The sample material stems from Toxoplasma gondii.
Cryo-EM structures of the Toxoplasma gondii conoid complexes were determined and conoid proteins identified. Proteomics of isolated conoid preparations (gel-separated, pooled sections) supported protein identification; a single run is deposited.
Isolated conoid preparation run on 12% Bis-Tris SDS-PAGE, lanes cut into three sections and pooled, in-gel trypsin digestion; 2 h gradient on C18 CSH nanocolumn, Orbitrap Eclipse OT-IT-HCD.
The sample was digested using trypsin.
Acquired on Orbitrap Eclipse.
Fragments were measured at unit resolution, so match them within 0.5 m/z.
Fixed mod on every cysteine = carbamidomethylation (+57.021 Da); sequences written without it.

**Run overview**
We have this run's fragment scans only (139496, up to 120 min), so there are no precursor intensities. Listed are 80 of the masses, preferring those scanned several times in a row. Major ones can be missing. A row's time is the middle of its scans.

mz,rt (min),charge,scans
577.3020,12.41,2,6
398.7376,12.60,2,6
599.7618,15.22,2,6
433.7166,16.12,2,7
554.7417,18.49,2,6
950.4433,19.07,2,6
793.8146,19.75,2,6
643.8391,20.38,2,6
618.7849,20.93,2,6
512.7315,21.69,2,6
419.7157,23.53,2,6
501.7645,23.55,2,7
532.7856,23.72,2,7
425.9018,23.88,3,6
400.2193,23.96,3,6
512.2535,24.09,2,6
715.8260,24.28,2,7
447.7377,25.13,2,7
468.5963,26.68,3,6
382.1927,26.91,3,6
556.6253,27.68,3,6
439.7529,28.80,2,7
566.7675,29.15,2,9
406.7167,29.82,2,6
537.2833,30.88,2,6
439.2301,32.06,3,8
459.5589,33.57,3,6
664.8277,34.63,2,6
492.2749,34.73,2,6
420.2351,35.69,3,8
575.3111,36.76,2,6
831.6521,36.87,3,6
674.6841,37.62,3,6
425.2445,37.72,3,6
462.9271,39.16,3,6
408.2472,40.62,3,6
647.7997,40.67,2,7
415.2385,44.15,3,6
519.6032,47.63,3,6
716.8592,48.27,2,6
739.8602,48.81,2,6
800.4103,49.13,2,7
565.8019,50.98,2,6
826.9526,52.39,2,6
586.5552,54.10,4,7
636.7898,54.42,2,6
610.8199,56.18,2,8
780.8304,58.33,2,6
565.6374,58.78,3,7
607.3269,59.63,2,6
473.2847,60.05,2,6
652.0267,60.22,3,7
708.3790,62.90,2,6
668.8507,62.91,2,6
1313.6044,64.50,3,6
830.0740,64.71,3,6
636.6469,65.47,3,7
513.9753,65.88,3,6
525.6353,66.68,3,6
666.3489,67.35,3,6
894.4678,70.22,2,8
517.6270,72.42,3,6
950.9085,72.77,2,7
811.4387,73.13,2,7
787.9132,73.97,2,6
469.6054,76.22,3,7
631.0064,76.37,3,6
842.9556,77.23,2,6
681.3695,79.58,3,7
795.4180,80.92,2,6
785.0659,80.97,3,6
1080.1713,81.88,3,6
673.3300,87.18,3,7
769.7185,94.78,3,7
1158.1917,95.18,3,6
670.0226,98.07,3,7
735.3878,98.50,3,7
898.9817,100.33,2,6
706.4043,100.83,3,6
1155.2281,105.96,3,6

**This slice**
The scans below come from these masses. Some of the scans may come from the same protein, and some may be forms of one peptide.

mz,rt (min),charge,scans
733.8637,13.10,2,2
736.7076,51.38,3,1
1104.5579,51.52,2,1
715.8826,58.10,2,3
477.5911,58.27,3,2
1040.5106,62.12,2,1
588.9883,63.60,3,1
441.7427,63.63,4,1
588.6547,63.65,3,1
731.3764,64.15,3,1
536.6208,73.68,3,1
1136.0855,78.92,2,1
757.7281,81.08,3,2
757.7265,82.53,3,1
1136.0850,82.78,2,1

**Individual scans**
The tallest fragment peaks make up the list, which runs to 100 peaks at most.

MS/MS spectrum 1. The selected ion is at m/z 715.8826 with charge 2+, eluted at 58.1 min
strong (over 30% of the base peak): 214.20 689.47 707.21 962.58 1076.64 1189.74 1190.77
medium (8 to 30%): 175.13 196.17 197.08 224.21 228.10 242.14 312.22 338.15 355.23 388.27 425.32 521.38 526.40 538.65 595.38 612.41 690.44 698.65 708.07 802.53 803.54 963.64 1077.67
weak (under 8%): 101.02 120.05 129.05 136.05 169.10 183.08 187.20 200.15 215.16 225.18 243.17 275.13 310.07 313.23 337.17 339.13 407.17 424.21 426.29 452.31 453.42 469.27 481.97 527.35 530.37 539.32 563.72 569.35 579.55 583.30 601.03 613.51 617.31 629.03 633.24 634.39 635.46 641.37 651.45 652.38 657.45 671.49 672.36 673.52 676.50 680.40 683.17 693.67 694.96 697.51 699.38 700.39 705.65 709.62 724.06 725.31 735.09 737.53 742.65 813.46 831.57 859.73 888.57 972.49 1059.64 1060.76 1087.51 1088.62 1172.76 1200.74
Candidates:
  QLLNCLYTLHR - very strong, 99%
From: Alpha-1,4 glucan phosphorylase (TGME49_310670, S8EYF4)
Fragment annotation: 175.13 y1; 312.22 y2; 425.32 y3; 526.40 y4; 689.47 y5; 802.53 y6; 962.58 y7; 1076.64 y8; 1189.74 y9; 595.38 y9++; 242.14 b2; 355.23 b3; 469.27 b4; 671.49 y5-H2O; 1059.64 y8-NH3; 224.21 b2-H2O; 338.15 b3-NH3; 452.31 b4-NH3; 612.41 b5-NH3; 888.57 b7-NH3; 214.20 a2; 707.21 precursor-H2O++; 136.05 imm(Y); 426.29 y3 iso1; 527.35 y4 iso1; 613.51 b5-NH3 iso1; 690.44 y5 iso1; 803.54 y6 iso1; 963.64 y7 iso1; 1060.76 y8-NH3 iso1; 1077.67 y8 iso1; 1190.77 y9 iso1

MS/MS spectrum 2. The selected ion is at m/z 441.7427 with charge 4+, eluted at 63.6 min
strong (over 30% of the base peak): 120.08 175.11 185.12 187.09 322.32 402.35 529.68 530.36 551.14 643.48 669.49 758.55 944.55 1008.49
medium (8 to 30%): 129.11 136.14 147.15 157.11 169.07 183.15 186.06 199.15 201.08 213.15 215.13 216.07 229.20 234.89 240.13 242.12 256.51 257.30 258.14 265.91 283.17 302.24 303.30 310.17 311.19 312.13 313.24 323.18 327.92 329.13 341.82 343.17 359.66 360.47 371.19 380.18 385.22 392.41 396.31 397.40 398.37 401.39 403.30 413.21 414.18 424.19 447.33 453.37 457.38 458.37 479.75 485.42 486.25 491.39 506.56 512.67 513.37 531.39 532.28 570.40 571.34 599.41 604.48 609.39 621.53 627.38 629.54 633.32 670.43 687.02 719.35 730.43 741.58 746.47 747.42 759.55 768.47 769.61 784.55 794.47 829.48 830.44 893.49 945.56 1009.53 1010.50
Candidates:
  LDVDRM[Oxidation]LFDIQVKR - very strong, 99%
From: Alpha-1,4 glucan phosphorylase (TGME49_310670, S8EYF4)
Fragment annotation: 175.11 y1; 303.30 y2; 402.35 y3; 530.36 y4; 643.48 y5; 322.32 y5++; 758.55 y6; 453.37 y7++; 768.47 y12++; 551.14 y13+++; 229.20 b2; 599.41 b5; 746.47 b6; 120.08 imm(F); 403.30 y3 iso1; 531.39 y4 iso1; 747.42 b6 iso1; 759.55 y6 iso1

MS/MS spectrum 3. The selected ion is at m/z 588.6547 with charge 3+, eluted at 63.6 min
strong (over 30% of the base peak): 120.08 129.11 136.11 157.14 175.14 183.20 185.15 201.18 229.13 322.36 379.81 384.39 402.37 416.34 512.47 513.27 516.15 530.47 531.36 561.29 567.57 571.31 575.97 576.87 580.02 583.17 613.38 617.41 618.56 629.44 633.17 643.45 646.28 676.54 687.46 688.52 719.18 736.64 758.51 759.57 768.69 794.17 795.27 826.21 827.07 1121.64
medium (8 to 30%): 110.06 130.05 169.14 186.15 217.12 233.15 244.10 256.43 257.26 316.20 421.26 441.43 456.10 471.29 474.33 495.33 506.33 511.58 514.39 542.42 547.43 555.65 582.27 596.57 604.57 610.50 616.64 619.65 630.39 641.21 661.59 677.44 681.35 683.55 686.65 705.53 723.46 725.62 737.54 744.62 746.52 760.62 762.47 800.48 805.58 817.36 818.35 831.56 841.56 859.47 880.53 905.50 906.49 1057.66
Same neutral mass as scan 2, at another charge and at about the same time. Recurring here: scan 2's b2, b6, y1, y3, y4, y5, y6 and y12++.
Candidates:
  LDVDRM[Oxidation]LFDIQVKR - very strong, 99%
From: Alpha-1,4 glucan phosphorylase (TGME49_310670, S8EYF4)
Fragment annotation: 175.14 y1; 402.37 y3; 530.47 y4; 643.45 y5; 758.51 y6; 905.50 y7; 661.59 y10++; 719.18 y11++; 768.69 y12++; 826.21 y13++; 229.13 b2; 746.52 b6; 859.47 b7; 1121.64 b9; 561.29 b9++; 157.14 y1-H2O; 384.39 y3-H2O; 582.27 b5-NH3; 421.26 b7-H2O++; 201.18 a2; 120.08 imm(F); 759.57 y6 iso1

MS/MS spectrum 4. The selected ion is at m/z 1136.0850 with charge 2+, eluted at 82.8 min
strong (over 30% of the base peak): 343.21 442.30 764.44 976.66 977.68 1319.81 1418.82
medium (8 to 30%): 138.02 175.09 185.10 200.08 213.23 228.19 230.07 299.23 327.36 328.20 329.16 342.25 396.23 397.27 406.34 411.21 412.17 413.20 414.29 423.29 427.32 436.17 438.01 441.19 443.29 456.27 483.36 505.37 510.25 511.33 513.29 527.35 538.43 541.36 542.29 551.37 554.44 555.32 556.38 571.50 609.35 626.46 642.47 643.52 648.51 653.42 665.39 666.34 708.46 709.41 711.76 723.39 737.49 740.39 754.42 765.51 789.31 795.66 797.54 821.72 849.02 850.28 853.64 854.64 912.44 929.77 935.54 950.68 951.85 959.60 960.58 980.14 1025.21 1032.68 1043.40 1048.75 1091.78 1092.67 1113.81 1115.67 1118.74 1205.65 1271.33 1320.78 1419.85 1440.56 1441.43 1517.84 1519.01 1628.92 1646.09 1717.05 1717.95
Candidates:
  LVN[Deamidated]NIAQVVNNDPDVNQYLK - moderate, 75%
  LVNN[Deamidated]IAQVVNNDPDVNQYLK - very weak, 25%
From: Alpha-1,4 glucan phosphorylase (TGME49_310670, S8EYF4)
Fragment annotation (top candidate): 423.29 y3; 551.37 y4; 665.39 y5; 764.44 y6; 976.66 y8; 1091.78 y9; 1205.65 y10; 1319.81 y11; 1418.82 y12; 1517.84 y13; 1646.09 y14; 1717.05 y15; 213.23 b2; 328.20 b3; 442.30 b4; 555.32 b5; 626.46 b6; 754.42 b7; 853.64 b8; 406.34 y3-NH3; 959.60 y8-NH3; 538.43 b5-NH3; 609.35 b6-NH3; 737.49 b7-NH3; 935.54 b9-NH3; 1048.75 b10-H2O; 185.10 a2; 414.29 a4; 527.35 a5; 556.38 b5 iso1; 765.51 y6 iso1; 854.64 b8 iso1; 960.58 y8-NH3 iso1; 977.68 y8 iso1; 1092.67 y9 iso1; 1320.78 y11 iso1; 1419.85 y12 iso1; 1519.01 y13 iso1; 1717.95 y15 iso1

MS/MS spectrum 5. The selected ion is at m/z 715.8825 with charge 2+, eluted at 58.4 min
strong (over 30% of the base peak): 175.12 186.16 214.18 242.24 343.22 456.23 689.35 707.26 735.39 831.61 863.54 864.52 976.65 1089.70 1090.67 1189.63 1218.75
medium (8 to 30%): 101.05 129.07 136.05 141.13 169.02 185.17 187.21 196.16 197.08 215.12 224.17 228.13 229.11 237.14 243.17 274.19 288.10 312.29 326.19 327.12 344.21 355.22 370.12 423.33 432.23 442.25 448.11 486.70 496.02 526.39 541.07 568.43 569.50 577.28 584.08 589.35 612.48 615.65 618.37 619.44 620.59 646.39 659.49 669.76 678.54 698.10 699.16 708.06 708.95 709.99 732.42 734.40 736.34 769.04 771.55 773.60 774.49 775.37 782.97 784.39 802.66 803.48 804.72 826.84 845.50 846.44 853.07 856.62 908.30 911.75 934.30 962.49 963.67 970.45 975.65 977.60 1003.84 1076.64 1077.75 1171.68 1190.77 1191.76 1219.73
Same precursor as scan 1 and at about the same time. The peaks in common include that scan's b3, y1, y2, y4, y5, y7, y8 and y9.
Candidates:
  QLLNCLYTLHR - very strong, 99%
From: Alpha-1,4 glucan phosphorylase (TGME49_310670, S8EYF4)
Fragment annotation: 175.12 y1; 312.29 y2; 526.39 y4; 689.35 y5; 962.49 y7; 1076.64 y8; 1189.63 y9; 242.24 b2; 355.22 b3; 224.17 b2-H2O; 101.05 a1; 214.18 a2; 707.26 precursor-H2O++; 136.05 imm(Y); 1077.75 y8 iso1; 1190.77 y9 iso1

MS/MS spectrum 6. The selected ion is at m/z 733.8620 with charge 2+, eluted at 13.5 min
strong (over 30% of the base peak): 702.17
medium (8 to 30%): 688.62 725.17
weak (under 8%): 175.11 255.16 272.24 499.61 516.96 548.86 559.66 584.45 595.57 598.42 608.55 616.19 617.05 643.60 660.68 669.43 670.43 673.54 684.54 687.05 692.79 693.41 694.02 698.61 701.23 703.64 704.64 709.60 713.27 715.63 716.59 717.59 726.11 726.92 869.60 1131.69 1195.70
Candidates:
  M[Oxidation]SPHERENVVPR - strong, 90%
From: Alpha-1,4 glucan phosphorylase (TGME49_310670, S8EYF4)
Fragment annotation: 272.24 y2; 584.45 y5; 660.68 y11++; 548.86 b9++; 1195.70 b10; 255.16 y2-NH3; 725.17 precursor-H2O++

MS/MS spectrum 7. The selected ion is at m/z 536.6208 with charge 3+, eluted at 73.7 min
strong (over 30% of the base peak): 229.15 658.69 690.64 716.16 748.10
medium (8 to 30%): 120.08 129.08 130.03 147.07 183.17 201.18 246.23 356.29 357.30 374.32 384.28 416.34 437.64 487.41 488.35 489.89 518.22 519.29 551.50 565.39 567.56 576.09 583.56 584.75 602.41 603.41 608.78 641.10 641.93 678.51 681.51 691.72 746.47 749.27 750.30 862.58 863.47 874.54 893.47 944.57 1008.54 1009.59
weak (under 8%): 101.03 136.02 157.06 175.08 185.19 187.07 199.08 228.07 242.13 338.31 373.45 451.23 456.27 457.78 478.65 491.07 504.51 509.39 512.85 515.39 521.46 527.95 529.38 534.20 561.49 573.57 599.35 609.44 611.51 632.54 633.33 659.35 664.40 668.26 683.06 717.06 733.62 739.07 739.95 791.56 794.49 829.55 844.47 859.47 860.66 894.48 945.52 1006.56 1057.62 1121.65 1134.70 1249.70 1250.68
Against scan 2, this peptide measures about 156.10 Da lighter. Shared peaks include scan 2's b2, b5 and b6. Shifted by that mass: that scan's y2 to 147.07 (y1 here), y3 to 246.23 (y2 here), y4 to 374.32 (y3 here), y5 to 487.41 (y4 here), y6 to 602.41 (y5 here).
Candidates:
  LDVDRM[Oxidation]LFDIQVK - very strong, 99%
From: Alpha-1,4 glucan phosphorylase (TGME49_310670, S8EYF4)
Fragment annotation: 147.07 y1; 246.23 y2; 374.32 y3; 487.41 y4; 602.41 y5; 862.58 y7; 583.56 y9++; 641.10 y10++; 690.64 y11++; 748.10 y12++; 229.15 b2; 599.35 b5; 746.47 b6; 859.47 b7; 1006.56 b8; 1121.65 b9; 561.49 b9++; 129.08 y1-H2O; 356.29 y3-H2O; 357.30 y3-NH3; 201.18 a2; 120.08 imm(F); 488.35 y4 iso1

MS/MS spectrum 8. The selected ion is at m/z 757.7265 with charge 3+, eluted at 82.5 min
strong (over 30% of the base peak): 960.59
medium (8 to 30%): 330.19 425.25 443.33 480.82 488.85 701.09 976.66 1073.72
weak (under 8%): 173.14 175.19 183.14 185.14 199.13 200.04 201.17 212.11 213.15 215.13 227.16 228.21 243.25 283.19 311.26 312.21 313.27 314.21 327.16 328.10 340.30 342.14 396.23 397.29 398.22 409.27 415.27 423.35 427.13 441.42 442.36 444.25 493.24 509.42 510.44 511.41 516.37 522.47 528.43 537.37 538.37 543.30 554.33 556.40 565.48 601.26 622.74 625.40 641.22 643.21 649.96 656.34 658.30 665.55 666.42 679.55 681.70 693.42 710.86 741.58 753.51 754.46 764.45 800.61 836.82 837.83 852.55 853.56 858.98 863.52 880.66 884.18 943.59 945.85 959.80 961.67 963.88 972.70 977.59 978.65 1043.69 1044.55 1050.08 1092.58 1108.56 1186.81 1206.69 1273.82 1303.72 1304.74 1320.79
Candidates:
  LVNNIAQVVNN[Deamidated]DPDVNQYLK - weak, 40%
  LVNNIAQVVNNDPDVN[Deamidated]QYLK - very weak, 20%
  LVNNIAQVVN[Deamidated]NDPDVNQYLK - very weak, 10%
  LVNNIAQVVNNDPDVNQ[Deamidated]YLK - very weak, 10%
  something else - very weak, 20%
From: Alpha-1,4 glucan phosphorylase (TGME49_310670, S8EYF4), if the peptide is right
Fragment annotation (top candidate): 665.55 y5; 764.45 y6; 976.66 y8; 488.85 y8++; 1206.69 y10; 1320.79 y11; 441.42 b4; 554.33 b5; 625.40 b6; 753.51 b7; 1073.72 y9-H2O; 666.42 y5 iso1; 977.59 y8 iso1

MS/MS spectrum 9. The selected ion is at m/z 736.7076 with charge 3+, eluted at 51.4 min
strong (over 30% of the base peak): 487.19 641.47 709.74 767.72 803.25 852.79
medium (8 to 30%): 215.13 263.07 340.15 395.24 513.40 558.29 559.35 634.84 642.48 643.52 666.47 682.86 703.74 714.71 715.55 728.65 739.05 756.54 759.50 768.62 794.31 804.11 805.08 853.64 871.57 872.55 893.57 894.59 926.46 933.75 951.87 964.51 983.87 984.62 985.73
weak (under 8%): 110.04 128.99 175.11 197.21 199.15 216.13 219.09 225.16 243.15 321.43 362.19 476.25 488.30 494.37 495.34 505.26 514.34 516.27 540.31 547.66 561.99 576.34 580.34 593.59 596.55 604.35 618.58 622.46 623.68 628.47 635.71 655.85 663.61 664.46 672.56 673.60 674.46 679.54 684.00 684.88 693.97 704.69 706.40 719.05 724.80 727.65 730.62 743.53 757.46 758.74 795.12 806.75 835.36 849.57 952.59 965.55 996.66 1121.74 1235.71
Candidates:
  ELDM[Oxidation]VAGLQNHIDDPQLRK - very strong, 99%
From: Alpha-1,4 glucan phosphorylase (TGME49_310670, S8EYF4)
Fragment annotation: 641.47 y5; 756.54 y6; 871.57 y7; 1121.74 y9; 1235.71 y10; 618.58 y10++; 739.05 y12++; 767.72 y13++; 803.25 y14++; 852.79 y15++; 926.46 y16++; 983.87 y17++; 243.15 b2; 505.26 b4; 604.35 b5; 225.16 b2-H2O; 340.15 b3-H2O; 215.13 a2; 487.19 b9++ or b4-H2O; 110.04 imm(H); 642.48 y5 iso1; 757.46 y6 iso1; 872.55 y7 iso1

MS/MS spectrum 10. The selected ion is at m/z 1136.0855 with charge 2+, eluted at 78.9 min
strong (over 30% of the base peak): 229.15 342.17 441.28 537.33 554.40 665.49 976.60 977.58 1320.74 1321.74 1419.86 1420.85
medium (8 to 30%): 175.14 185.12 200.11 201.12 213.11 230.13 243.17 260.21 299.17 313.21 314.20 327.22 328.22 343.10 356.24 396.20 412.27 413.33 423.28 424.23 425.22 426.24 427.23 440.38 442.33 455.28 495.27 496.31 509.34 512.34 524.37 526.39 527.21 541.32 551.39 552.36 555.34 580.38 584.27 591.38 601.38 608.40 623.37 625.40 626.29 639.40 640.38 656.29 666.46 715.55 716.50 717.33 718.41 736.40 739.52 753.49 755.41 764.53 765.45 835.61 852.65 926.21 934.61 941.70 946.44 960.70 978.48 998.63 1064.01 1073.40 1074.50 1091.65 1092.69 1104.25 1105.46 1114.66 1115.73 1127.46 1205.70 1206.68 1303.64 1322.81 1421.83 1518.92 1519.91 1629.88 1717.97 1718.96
Candidates:
  LVNNIAQVVNN[Deamidated]DPDVNQYLK - weak, 45%
  LVNNIAQVVN[Deamidated]NDPDVNQYLK - very weak, 25%
  LVNNIAQVVNNDPDVN[Deamidated]QYLK - very weak, 25%
  LVNNIAQVVNNDPDVNQ[Deamidated]YLK - very weak, 5%
From: Alpha-1,4 glucan phosphorylase (TGME49_310670, S8EYF4)
Fragment annotation (top candidate): 260.21 y2; 551.39 y4; 665.49 y5; 764.53 y6; 976.60 y8; 1091.65 y9; 1206.68 y10; 1320.74 y11; 1419.86 y12; 1518.92 y13; 1717.97 y15; 327.22 b3; 441.28 b4; 554.40 b5; 625.40 b6; 753.49 b7; 852.65 b8; 1303.64 y11-NH3; 1629.88 y14-NH3; 424.23 b4-NH3; 537.33 b5-NH3; 608.40 b6-NH3; 835.61 b8-NH3; 934.61 b9-NH3; 413.33 a4; 526.39 a5; 423.28 y3 or b4-H2O; 1127.46 precursor-H2O++; 555.34 b5 iso1; 666.46 y5 iso1; 977.58 y8 iso1; 1321.74 y11 iso1; 1420.85 y12 iso1; 1519.91 y13 iso1; 1718.96 y15 iso1

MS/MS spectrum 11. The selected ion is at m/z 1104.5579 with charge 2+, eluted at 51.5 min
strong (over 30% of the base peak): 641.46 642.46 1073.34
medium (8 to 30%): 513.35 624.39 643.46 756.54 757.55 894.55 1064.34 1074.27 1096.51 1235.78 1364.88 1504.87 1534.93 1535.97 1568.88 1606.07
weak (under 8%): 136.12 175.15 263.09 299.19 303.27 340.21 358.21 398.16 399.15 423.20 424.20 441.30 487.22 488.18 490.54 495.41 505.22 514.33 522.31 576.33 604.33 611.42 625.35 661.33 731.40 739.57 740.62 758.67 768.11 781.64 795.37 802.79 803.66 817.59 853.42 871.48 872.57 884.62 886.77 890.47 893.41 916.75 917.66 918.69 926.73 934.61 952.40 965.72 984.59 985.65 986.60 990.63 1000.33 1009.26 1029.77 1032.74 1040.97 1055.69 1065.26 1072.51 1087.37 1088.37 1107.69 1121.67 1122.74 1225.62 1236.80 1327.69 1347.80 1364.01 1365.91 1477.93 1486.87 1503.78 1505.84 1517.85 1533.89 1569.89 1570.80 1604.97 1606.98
The same neutral mass as scan 9, at another charge and at about the same time. Recurring here: that scan's b4, b5, y5, y6, y7, y9 and y10.
Candidates:
  ELDM[Oxidation]VAGLQNHIDDPQLRK - very strong, 99%
From: Alpha-1,4 glucan phosphorylase (TGME49_310670, S8EYF4)
Fragment annotation: 303.27 y2; 641.46 y5; 756.54 y6; 871.48 y7; 984.59 y8; 1121.67 y9; 1235.78 y10; 1533.89 y13; 1604.97 y14; 358.21 b3; 505.22 b4; 604.33 b5; 624.39 y5-NH3; 853.42 y7-H2O; 340.21 b3-H2O; 487.22 b4-H2O; 576.33 a5; 817.59 a8; 1096.51 precursor-NH3++; 625.35 y5-NH3 iso1

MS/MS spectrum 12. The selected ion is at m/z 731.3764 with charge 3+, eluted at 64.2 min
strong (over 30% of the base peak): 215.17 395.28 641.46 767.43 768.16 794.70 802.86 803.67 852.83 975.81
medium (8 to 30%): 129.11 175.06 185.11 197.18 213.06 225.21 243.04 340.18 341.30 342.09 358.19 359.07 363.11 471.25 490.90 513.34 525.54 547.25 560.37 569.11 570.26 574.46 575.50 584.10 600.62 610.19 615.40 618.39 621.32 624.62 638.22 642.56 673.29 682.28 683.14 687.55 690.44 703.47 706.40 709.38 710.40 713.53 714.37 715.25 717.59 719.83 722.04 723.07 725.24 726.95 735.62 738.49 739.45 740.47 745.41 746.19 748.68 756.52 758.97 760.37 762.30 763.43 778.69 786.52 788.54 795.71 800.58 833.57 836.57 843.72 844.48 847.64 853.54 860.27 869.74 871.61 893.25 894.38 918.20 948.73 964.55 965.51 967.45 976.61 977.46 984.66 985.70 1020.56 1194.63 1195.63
Against scan 9, this peptide measures about 15.99 Da lighter. Shared peaks include that scan's b2, y5, y6, y7, y10++, y13++, y14++ and y15++. Moved by the same mass, divided by the ion's charge: scan 9's y16++ to 918.20, y17++ to 975.81.
Candidates:
  ELDMVAGLQNHIDDPQLRK - very strong, 99%
From: Alpha-1,4 glucan phosphorylase (TGME49_310670, S8EYF4)
Fragment annotation: 641.46 y5; 756.52 y6; 871.61 y7; 984.66 y8; 618.39 y10++; 767.43 y13++; 802.86 y14++; 852.83 y15++; 918.20 y16++; 975.81 y17++; 243.04 b2; 358.19 b3; 129.11 y1-H2O; 340.18 b3-H2O; 215.17 a2; 642.56 y5 iso1

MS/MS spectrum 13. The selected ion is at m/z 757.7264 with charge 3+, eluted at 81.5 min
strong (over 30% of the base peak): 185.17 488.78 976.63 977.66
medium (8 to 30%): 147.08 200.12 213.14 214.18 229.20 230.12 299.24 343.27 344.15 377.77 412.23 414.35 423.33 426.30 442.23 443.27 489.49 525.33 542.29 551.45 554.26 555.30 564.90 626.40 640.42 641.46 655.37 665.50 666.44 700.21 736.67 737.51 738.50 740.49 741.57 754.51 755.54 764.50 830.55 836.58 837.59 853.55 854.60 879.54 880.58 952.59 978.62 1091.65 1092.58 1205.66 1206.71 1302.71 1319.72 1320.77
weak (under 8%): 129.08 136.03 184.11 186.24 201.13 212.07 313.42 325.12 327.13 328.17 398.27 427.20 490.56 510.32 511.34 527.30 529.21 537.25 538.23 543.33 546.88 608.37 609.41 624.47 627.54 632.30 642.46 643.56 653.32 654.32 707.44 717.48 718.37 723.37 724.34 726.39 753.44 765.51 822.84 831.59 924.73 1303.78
Candidates:
  LVN[Deamidated]NIAQVVNNDPDVNQYLK - moderate, 65%
  LVNN[Deamidated]IAQVVNNDPDVNQYLK - very weak, 30%
From: Alpha-1,4 glucan phosphorylase (TGME49_310670, S8EYF4)
Fragment annotation (top candidate): 147.08 y1; 423.33 y3; 551.45 y4; 665.50 y5; 764.50 y6; 879.54 y7; 976.63 y8; 488.78 y8++; 1091.65 y9; 1205.66 y10; 1319.72 y11; 213.14 b2; 328.17 b3; 442.23 b4; 555.30 b5; 626.40 b6; 754.51 b7; 853.55 b8; 952.59 b9; 129.08 y1-H2O; 1302.71 y11-NH3; 608.37 b6-H2O; 609.41 b6-NH3; 737.51 b7-NH3; 836.58 b8-NH3; 185.17 a2; 414.35 a4; 136.03 imm(Y); 666.44 y5 iso1; 738.50 b7-NH3 iso1; 755.54 b7 iso1; 765.51 y6 iso1; 854.60 b8 iso1; 880.58 y7 iso1; 977.66 y8 iso1; 1092.58 y9 iso1; 1206.71 y10 iso1; 1303.78 y11-NH3 iso1; 1320.77 y11 iso1

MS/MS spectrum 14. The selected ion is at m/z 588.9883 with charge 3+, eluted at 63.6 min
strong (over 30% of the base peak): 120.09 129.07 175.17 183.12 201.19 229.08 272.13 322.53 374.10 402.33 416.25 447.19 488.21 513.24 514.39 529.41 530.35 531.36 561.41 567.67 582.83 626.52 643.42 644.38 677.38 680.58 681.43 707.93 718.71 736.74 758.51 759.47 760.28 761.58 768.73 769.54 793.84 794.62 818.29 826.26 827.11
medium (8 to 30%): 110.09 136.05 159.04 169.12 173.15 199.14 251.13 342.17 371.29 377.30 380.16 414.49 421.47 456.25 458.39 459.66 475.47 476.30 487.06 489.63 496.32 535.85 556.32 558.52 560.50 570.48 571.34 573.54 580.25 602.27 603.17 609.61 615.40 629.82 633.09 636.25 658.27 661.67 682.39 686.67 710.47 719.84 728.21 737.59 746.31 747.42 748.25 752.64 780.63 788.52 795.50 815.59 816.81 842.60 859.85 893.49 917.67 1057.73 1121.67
Candidates:
  LDVDRM[Oxidation]LFDIQVKR picked at isotope +1 - very strong, 99%
From: Alpha-1,4 glucan phosphorylase (TGME49_310670, S8EYF4)
Fragment annotation: 175.17 y1; 402.33 y3; 530.35 y4; 643.42 y5; 758.51 y6; 661.67 y10++; 768.73 y12++; 826.26 y13++; 229.08 b2; 746.31 b6; 1121.67 b9; 561.41 b9++; 421.47 b7-H2O++; 201.19 a2; 582.83 precursor-H2O+++; 120.09 imm(F)

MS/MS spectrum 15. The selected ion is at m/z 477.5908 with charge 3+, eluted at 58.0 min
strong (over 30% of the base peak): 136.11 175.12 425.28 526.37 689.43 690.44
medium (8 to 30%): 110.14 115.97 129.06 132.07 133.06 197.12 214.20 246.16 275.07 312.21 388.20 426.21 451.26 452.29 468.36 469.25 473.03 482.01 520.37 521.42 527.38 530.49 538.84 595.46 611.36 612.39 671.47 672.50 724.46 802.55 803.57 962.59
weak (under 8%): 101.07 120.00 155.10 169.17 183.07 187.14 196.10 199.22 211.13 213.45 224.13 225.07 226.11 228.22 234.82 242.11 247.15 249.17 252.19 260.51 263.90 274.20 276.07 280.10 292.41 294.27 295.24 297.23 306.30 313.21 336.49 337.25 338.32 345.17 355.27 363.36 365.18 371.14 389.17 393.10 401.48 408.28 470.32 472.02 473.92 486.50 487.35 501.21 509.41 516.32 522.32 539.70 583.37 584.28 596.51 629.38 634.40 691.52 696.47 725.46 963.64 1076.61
Same neutral mass as scan 1, in a different charge state and at about the same time. Shared peaks include scan 1's y2, y3, y4, y5, y6, y7, y8 and y9++.
Candidates:
  QLLNCLYTLHR - very strong, 99%
From: Alpha-1,4 glucan phosphorylase (TGME49_310670, S8EYF4)
Fragment annotation: 175.12 y1; 312.21 y2; 425.28 y3; 526.37 y4; 689.43 y5; 802.55 y6; 962.59 y7; 482.01 y7++; 1076.61 y8; 538.84 y8++; 595.46 y9++; 242.11 b2; 355.27 b3; 469.25 b4; 629.38 b5; 408.28 y3-NH3; 224.13 b2-H2O; 337.25 b3-H2O; 451.26 b4-H2O; 611.36 b5-H2O; 101.07 a1; 214.20 a2; 110.14 imm(H); 136.11 imm(Y); 426.21 y3 iso1; 470.32 b4 iso1; 527.38 y4 iso1; 690.44 y5 iso1; 803.57 y6 iso1; 963.64 y7 iso1

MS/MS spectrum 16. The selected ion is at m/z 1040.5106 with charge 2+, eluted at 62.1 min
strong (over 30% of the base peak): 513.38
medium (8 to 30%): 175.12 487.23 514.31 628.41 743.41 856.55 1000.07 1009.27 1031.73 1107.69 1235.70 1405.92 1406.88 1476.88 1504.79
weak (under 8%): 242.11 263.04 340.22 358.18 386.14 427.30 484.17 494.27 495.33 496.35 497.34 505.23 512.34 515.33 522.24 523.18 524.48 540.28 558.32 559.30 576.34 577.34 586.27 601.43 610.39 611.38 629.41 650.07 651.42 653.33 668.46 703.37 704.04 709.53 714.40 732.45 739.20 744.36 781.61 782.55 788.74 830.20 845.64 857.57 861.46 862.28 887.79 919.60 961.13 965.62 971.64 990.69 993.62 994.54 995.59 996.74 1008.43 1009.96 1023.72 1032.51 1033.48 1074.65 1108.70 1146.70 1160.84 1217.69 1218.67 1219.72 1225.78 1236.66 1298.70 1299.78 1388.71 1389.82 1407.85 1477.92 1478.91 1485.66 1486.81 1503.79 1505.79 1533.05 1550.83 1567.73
Relative to scan 9, the neutral mass is about 128.09 Da lighter. Recurring here: that scan's b4. Moved by the same mass: that scan's y5 to 513.38 (y4 here), y6 to 628.41 (y5 here), y7 to 743.41 (y6 here), y9 to 993.62 (y8 here), y10 to 1107.69 (y9 here).
Candidates:
  ELDM[Oxidation]VAGLQNHIDDPQLR - very strong, 99%
From: Alpha-1,4 glucan phosphorylase (TGME49_310670, S8EYF4)
Fragment annotation: 175.12 y1; 513.38 y4; 628.41 y5; 743.41 y6; 856.55 y7; 993.62 y8; 1107.69 y9; 1235.70 y10; 1405.92 y12; 1476.88 y13; 358.18 b3; 505.23 b4; 732.45 b7; 845.64 b8; 1567.73 b14; 496.35 y4-NH3; 610.39 y5-H2O; 611.38 y5-NH3; 1217.69 y10-H2O; 340.22 b3-H2O; 487.23 b4-H2O; 586.27 b5-H2O; 714.40 b7-H2O; 1550.83 b14-NH3; 576.34 a5; 1031.73 precursor-H2O++; 514.31 y4 iso1; 629.41 y5 iso1; 744.36 y6 iso1; 857.57 y7 iso1; 994.54 y8 iso1; 1108.70 y9 iso1; 1236.66 y10 iso1; 1406.88 y12 iso1; 1477.92 y13 iso1

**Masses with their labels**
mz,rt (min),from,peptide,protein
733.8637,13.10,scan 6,M[Oxidation]SPHERENVVPR,"Alpha-1,4 glucan phosphorylase (S8EYF4)"
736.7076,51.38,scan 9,ELDM[Oxidation]VAGLQNHIDDPQLRK,"Alpha-1,4 glucan phosphorylase (S8EYF4)"
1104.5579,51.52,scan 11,ELDM[Oxidation]VAGLQNHIDDPQLRK,"Alpha-1,4 glucan phosphorylase (S8EYF4)"
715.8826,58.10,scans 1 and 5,QLLNCLYTLHR,"Alpha-1,4 glucan phosphorylase (S8EYF4)"
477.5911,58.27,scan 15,QLLNCLYTLHR,"Alpha-1,4 glucan phosphorylase (S8EYF4)"
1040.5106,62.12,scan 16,ELDM[Oxidation]VAGLQNHIDDPQLR,"Alpha-1,4 glucan phosphorylase (S8EYF4)"
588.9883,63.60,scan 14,LDVDRM[Oxidation]LFDIQVKR picked at isotope +1,"Alpha-1,4 glucan phosphorylase (S8EYF4)"
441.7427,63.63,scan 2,LDVDRM[Oxidation]LFDIQVKR,"Alpha-1,4 glucan phosphorylase (S8EYF4)"
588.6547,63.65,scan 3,LDVDRM[Oxidation]LFDIQVKR,"Alpha-1,4 glucan phosphorylase (S8EYF4)"
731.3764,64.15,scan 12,ELDMVAGLQNHIDDPQLRK,"Alpha-1,4 glucan phosphorylase (S8EYF4)"
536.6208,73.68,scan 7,LDVDRM[Oxidation]LFDIQVK,"Alpha-1,4 glucan phosphorylase (S8EYF4)"
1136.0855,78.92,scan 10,LVNNIAQVVNN[Deamidated]DPDVNQYLK (site uncertain),"Alpha-1,4 glucan phosphorylase (S8EYF4)"
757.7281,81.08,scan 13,LVN[Deamidated]NIAQVVNNDPDVNQYLK (site uncertain),"Alpha-1,4 glucan phosphorylase (S8EYF4)"
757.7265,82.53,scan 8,LVNNIAQVVNN[Deamidated]DPDVNQYLK (only a guess),"Alpha-1,4 glucan phosphorylase (S8EYF4), if the peptide is right"
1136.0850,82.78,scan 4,LVN[Deamidated]NIAQVVNNDPDVNQYLK (site uncertain),"Alpha-1,4 glucan phosphorylase (S8EYF4)"

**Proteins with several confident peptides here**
- Scans 1, 2, 3, 4, 5, 6, 7, 9, 10, 11, 12, 13, 14, 15 and 16: 7 peptides of Alpha-1,4 glucan phosphorylase (TGME49_310670, S8EYF4). These scans cover residues 562-580, 605-618, 625-635, 642-653 and 674-693 of its 913 residues. Scan 8 may belong here too.